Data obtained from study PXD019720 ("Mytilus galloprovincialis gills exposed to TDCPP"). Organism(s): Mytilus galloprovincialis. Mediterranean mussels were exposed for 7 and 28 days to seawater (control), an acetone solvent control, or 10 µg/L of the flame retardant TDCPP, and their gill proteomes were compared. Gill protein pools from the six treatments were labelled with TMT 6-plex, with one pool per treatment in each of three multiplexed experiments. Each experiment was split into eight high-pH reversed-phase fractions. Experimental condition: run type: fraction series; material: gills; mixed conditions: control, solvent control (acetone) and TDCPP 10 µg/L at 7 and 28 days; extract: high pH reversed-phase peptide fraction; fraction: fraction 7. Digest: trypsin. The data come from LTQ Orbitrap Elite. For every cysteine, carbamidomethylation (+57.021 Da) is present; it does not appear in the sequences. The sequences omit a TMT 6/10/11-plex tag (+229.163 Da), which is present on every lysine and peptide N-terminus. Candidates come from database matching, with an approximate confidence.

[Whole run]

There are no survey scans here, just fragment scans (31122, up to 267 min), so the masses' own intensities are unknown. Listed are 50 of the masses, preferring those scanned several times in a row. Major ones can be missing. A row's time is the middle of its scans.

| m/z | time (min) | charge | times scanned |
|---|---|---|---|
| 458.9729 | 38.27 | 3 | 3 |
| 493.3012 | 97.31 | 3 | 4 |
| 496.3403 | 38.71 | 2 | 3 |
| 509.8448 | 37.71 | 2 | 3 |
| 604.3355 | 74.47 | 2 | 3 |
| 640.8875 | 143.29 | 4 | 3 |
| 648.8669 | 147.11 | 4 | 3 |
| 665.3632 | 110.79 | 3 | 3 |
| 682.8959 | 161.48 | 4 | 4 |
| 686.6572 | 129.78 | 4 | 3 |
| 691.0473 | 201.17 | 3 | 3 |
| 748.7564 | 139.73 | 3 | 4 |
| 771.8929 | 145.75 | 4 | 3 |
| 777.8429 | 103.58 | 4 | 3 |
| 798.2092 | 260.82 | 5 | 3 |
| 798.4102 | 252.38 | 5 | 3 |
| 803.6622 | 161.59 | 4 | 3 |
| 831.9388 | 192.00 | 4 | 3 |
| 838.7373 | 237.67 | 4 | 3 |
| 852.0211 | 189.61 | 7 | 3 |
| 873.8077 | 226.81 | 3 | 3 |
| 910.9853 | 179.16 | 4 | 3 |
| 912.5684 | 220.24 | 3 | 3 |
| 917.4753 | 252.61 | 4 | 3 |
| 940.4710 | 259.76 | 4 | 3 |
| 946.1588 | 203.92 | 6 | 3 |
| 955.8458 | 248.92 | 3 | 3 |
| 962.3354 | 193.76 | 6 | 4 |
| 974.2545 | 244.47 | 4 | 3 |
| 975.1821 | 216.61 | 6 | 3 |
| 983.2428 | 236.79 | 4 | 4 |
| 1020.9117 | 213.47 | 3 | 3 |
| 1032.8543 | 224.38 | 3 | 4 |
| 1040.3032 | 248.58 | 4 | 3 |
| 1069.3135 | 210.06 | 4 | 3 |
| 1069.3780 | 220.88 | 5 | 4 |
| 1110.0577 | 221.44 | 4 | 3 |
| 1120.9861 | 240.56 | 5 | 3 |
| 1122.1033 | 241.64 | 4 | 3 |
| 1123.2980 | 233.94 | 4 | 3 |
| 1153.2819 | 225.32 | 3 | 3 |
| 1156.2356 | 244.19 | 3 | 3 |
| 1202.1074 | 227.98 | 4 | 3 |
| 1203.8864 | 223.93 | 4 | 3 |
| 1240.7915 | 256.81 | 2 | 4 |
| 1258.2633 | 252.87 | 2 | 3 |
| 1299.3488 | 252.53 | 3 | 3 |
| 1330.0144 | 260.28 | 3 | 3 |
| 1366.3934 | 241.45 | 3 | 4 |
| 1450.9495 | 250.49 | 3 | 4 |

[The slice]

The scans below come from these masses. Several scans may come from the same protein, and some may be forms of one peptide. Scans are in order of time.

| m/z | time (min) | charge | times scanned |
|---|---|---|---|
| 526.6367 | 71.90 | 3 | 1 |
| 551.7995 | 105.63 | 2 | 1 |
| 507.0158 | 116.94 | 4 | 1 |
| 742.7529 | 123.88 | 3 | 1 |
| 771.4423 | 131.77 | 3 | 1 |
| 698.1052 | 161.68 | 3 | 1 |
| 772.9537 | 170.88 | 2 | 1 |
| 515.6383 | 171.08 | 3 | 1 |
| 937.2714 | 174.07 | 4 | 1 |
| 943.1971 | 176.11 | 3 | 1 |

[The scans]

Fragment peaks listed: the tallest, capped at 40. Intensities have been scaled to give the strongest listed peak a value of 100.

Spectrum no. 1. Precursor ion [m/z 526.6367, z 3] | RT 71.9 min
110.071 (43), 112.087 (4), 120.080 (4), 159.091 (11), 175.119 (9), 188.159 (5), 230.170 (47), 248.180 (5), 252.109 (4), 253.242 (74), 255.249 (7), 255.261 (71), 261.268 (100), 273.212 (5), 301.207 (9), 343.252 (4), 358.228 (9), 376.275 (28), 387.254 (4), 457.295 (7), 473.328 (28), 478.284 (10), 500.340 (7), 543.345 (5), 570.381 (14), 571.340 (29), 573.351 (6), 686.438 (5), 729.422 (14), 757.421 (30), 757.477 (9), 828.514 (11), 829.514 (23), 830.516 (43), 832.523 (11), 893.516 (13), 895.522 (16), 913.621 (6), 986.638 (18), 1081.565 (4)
Best match: QVNWHNPPK - firm
From: PID domain-containing protein (MGAL_10B000007, A0A8B6CET4)
Peak assignments: 376.28 (y(1)+), 473.33 (y(2)+), 570.38 (y(3)+), 358.23 (b(1)+), 457.30 (b(2)+), 571.34 (b(3)+), 757.42 (b(4)+), 543.35 (a(3)+), 729.42 (a(4)+), 110.07 (immonium H), 159.09 (immonium W), 230.17 (tag ion)

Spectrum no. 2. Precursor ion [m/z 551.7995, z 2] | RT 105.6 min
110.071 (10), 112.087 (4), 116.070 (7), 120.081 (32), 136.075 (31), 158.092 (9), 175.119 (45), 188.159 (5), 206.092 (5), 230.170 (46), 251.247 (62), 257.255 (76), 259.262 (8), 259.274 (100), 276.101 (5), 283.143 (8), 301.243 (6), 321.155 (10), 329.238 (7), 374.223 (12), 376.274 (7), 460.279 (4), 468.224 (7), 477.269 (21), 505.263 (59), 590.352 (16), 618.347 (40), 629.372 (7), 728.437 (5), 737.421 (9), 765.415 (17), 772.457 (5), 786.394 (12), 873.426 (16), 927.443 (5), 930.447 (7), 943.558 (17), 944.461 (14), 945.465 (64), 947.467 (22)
Best match: SGMIFYR - firm
From: Serine hydroxymethyltransferase (MGAL_10B048734, A0A8B6GKD8)
Peak assignments: 175.12 (y(1)+), 786.39 (y(6)+), 374.22 (b(2)+), 505.26 (b(3)+), 618.35 (b(4)+), 765.42 (b(5)+), 158.09 (y(1)-NH3+), 321.16 (y(2)-NH3+), 468.22 (y(3)-NH3+), 477.27 (a(3)+), 590.35 (a(4)+), 737.42 (a(5)+), 112.09 (immonium R-NH3), 120.08 (immonium F), 136.08 (immonium Y), 230.17 (tag ion)

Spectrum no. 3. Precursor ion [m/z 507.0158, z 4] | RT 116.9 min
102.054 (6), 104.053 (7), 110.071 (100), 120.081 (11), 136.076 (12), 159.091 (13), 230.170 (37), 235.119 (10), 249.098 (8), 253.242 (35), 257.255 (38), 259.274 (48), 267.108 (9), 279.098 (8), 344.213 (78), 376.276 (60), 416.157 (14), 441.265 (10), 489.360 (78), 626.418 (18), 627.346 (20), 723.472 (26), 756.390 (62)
Best match: NPWEHYDMPHLK - firm
From: Microsomal glutathione S-transferase 1 (MGAL_10B077036, A0A8B6FGX3)
Peak assignments: 376.28 (y(1)+), 489.36 (y(2)+), 626.42 (y(3)+), 723.47 (y(4)+), 344.21 (b(1)+), 441.27 (b(2)+), 627.35 (b(3)+), 756.39 (b(4)+), 235.12 (int. PH), 249.10 (int. EH-H2O), 267.11 (int. EH), 279.10 (int. YD), 416.16 (int. HYD), 102.05 (immonium E), 104.05 (immonium M), 110.07 (immonium H), 136.08 (immonium Y), 159.09 (immonium W), 230.17 (tag ion)

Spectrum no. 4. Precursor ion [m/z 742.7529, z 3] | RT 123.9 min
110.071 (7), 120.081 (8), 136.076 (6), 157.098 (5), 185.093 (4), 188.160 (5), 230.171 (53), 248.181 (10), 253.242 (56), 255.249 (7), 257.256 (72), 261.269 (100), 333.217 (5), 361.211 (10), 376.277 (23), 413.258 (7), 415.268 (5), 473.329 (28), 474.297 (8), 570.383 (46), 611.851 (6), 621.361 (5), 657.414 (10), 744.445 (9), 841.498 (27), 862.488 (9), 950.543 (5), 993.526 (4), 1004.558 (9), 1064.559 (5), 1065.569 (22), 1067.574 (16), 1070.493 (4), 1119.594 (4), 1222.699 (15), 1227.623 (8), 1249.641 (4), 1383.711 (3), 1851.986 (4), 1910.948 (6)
Best match: MLFKEDYPSSPPK - firm
From: Ubiquitin-conjugating enzyme E2 I (MGAL_10B041053, A0A8B6GQJ3)
Peak assignments: 376.28 (y(1)+), 473.33 (y(2)+), 570.38 (y(3)+), 657.41 (y(4)+), 744.45 (y(5)+), 841.50 (y(6)+), 1004.56 (y(7)+), 1119.59 (y(8)+), 361.21 (b(1)+), 474.30 (b(2)+), 621.36 (b(3)+), 1222.70 (b(6)+), 611.85 (b(6)++), 333.22 (a(1)+), 120.08 (immonium F), 136.08 (immonium Y), 230.17 (tag ion)

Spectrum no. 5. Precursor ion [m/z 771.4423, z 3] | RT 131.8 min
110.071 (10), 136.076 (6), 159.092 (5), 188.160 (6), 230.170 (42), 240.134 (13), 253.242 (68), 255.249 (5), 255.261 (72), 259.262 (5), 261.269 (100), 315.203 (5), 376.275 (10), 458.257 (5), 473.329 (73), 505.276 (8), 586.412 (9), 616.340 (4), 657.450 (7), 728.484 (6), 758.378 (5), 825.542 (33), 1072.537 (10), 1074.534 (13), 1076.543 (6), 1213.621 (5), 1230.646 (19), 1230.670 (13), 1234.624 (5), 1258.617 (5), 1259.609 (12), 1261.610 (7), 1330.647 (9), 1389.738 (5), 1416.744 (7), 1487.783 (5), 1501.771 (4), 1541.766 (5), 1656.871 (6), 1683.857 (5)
Best match: GGNWNKDWAPAALPK - firm
From: Microsomal glutathione S-transferase 1 (MGAL_10B077036, A0A8B6FGX3)
Peak assignments: 376.28 (y(1)+), 473.33 (y(2)+), 586.41 (y(3)+), 657.45 (y(4)+), 728.48 (y(5)+), 825.54 (y(6)+), 458.26 (b(3)+), 758.38 (b(5)+), 1230.67 (b(7)+), 1416.74 (b(8)+), 1487.78 (b(9)+), 240.13 (int. APA), 159.09 (immonium W), 230.17 (tag ion)

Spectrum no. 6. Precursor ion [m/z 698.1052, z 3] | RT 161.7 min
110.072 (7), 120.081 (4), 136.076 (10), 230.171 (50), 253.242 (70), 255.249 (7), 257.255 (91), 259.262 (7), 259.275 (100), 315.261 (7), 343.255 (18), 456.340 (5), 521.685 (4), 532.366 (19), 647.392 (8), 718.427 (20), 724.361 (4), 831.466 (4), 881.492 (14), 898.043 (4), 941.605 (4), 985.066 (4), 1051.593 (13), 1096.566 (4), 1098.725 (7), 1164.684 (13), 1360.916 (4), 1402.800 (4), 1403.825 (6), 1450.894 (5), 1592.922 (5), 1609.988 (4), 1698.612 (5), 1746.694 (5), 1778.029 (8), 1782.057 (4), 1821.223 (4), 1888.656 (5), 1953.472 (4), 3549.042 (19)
Best match: IIKDLGLYADGKV - firm
From: Glycolipid transfer protein domain-containing protein (MGAL_10B048672, A0A8B6DVV7)
Peak assignments: 532.37 (y(3)+), 647.39 (y(4)+), 718.43 (y(5)+), 881.49 (y(6)+), 1051.59 (y(8)+), 1164.68 (y(9)+), 343.26 (b(1)+), 456.34 (b(2)+), 1098.73 (b(6)+), 315.26 (a(1)+), 136.08 (immonium Y), 230.17 (tag ion)

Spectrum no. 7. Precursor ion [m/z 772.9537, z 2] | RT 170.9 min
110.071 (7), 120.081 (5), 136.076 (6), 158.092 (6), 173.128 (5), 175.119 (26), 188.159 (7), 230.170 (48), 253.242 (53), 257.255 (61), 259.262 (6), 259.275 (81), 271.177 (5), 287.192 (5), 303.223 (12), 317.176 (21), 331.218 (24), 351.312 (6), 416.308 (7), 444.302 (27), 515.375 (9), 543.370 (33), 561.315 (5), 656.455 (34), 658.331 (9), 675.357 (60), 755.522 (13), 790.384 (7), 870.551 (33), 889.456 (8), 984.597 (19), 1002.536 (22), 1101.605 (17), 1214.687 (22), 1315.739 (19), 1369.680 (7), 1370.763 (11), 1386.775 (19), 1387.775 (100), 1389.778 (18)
Best match: TLVLVDNWSLR - firm
From: Dolichyl-diphosphooligosaccharide--protein glycosyltransferase 48 kDa subunit (MGAL_10B064846, A0A8B6EYM9)
Peak assignments: 175.12 (y(1)+), 561.32 (y(4)+), 675.36 (y(5)+), 790.38 (y(6)+), 889.46 (y(7)+), 1002.54 (y(8)+), 1101.61 (y(9)+), 1214.69 (y(10)+), 331.22 (b(1)+), 444.30 (b(2)+), 543.37 (b(3)+), 656.46 (b(4)+), 755.52 (b(5)+), 870.55 (b(6)+), 984.60 (b(7)+), 158.09 (y(1)-NH3+), 271.18 (y(2)-NH3+), 658.33 (y(5)-NH3+), 303.22 (a(1)+), 416.31 (a(2)+), 515.38 (a(3)+), 230.17 (tag ion)

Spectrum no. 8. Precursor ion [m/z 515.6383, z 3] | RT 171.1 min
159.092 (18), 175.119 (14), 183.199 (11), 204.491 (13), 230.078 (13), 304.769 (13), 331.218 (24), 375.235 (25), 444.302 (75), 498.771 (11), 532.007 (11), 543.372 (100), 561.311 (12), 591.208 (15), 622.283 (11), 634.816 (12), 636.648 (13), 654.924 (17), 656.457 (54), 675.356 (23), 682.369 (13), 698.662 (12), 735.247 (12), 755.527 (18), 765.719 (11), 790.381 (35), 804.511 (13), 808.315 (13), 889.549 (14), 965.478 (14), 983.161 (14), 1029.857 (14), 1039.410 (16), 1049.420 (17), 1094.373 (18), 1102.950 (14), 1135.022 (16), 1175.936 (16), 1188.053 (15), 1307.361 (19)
Same neutral mass as scan 7, in a different charge state and at about the same time. Shared peaks include that scan's b(2)+, b(3)+, b(4)+, b(5)+, y(1)+, y(4)+, y(5)+ and y(6)+.
Best match: TLVLVDNWSLR - firm
From: Dolichyl-diphosphooligosaccharide--protein glycosyltransferase 48 kDa subunit (MGAL_10B064846, A0A8B6EYM9)
Peak assignments: 175.12 (y(1)+), 375.24 (y(3)+), 561.31 (y(4)+), 675.36 (y(5)+), 790.38 (y(6)+), 331.22 (b(1)+), 444.30 (b(2)+), 543.37 (b(3)+), 656.46 (b(4)+), 755.53 (b(5)+), 230.08 (int. DN), 159.09 (immonium W)

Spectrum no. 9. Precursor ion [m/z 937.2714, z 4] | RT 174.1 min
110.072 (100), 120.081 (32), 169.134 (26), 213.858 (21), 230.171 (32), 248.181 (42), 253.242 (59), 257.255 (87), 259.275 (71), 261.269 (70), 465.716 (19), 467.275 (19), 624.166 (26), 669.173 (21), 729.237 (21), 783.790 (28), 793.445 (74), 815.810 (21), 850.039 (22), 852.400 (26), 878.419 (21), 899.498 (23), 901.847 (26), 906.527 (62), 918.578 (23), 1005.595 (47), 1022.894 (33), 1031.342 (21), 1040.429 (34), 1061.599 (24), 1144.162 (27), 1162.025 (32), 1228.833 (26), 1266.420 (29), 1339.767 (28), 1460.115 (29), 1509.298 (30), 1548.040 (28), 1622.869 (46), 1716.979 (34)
Best match: no confident match

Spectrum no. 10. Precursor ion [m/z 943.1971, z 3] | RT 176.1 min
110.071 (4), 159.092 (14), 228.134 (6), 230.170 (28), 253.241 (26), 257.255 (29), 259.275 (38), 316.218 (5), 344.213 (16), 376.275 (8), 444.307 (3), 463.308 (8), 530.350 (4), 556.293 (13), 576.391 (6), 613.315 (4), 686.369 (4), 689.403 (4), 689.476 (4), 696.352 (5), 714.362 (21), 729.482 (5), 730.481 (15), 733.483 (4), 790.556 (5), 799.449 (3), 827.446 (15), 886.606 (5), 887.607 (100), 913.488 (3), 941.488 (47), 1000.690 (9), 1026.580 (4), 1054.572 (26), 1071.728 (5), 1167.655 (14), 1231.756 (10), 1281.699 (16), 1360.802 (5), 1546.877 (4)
Best match: NPDGTLNLLNWECAIPGKK - firm
From: Ubiquitin-conjugating enzyme E2 I (MGAL_10B041053, A0A8B6GQJ3)
Peak assignments: 376.28 (y(1)+), 790.56 (y(3)+), 887.61 (y(4)+), 444.31 (y(4)++), 1000.69 (y(5)+), 1071.73 (y(6)+), 1231.76 (y(7)+), 1360.80 (y(8)+), 1546.88 (y(9)+), 344.21 (b(1)+), 556.29 (b(3)+), 613.32 (b(4)+), 714.36 (b(5)+), 827.45 (b(6)+), 941.49 (b(7)+), 1054.57 (b(8)+), 1167.66 (b(9)+), 1281.70 (b(10)+), 696.35 (b(5)-H2O+), 316.22 (a(1)+), 686.37 (a(5)+), 799.45 (a(6)+), 913.49 (a(7)+), 1026.58 (a(8)+), 228.13 (int. LN), 159.09 (immonium W), 230.17 (tag ion)

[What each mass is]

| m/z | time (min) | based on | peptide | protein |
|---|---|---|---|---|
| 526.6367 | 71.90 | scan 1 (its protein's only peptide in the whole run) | QVNWHNPPK | PID domain-containing protein (A0A8B6CET4) (rests on one peptide) |
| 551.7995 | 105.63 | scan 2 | SGMIFYR | Serine hydroxymethyltransferase (A0A8B6GKD8) |
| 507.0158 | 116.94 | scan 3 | NPWEHYDMPHLK | Microsomal glutathione S-transferase 1 (A0A8B6FGX3) |
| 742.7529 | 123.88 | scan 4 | MLFKEDYPSSPPK | Ubiquitin-conjugating enzyme E2 I (A0A8B6GQJ3) |
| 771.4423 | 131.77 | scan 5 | GGNWNKDWAPAALPK | Microsomal glutathione S-transferase 1 (A0A8B6FGX3) |
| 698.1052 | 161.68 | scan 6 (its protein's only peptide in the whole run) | IIKDLGLYADGKV | Glycolipid transfer protein domain-containing protein (A0A8B6DVV7) (rests on one peptide) |
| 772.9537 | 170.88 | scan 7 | TLVLVDNWSLR | Dolichyl-diphosphooligosaccharide--protein glycosyltransferase 48 kDa subunit (A0A8B6EYM9) |
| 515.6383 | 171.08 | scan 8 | TLVLVDNWSLR | Dolichyl-diphosphooligosaccharide--protein glycosyltransferase 48 kDa subunit (A0A8B6EYM9) |
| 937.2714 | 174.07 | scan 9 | unassigned | - |
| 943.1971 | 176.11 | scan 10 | NPDGTLNLLNWECAIPGKK | Ubiquitin-conjugating enzyme E2 I (A0A8B6GQJ3) |

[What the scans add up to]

- Scans 3 and 5: 2 peptides of Microsomal glutathione S-transferase 1 (MGAL_10B077036, A0A8B6FGX3). These scans cover residues 32-46 and 90-101 of its 273 residues.
- Scans 4 and 10: 2 peptides of Ubiquitin-conjugating enzyme E2 I (MGAL_10B041053, A0A8B6GQJ3). These scans cover residues 31-49 and 62-74 of its 160 residues.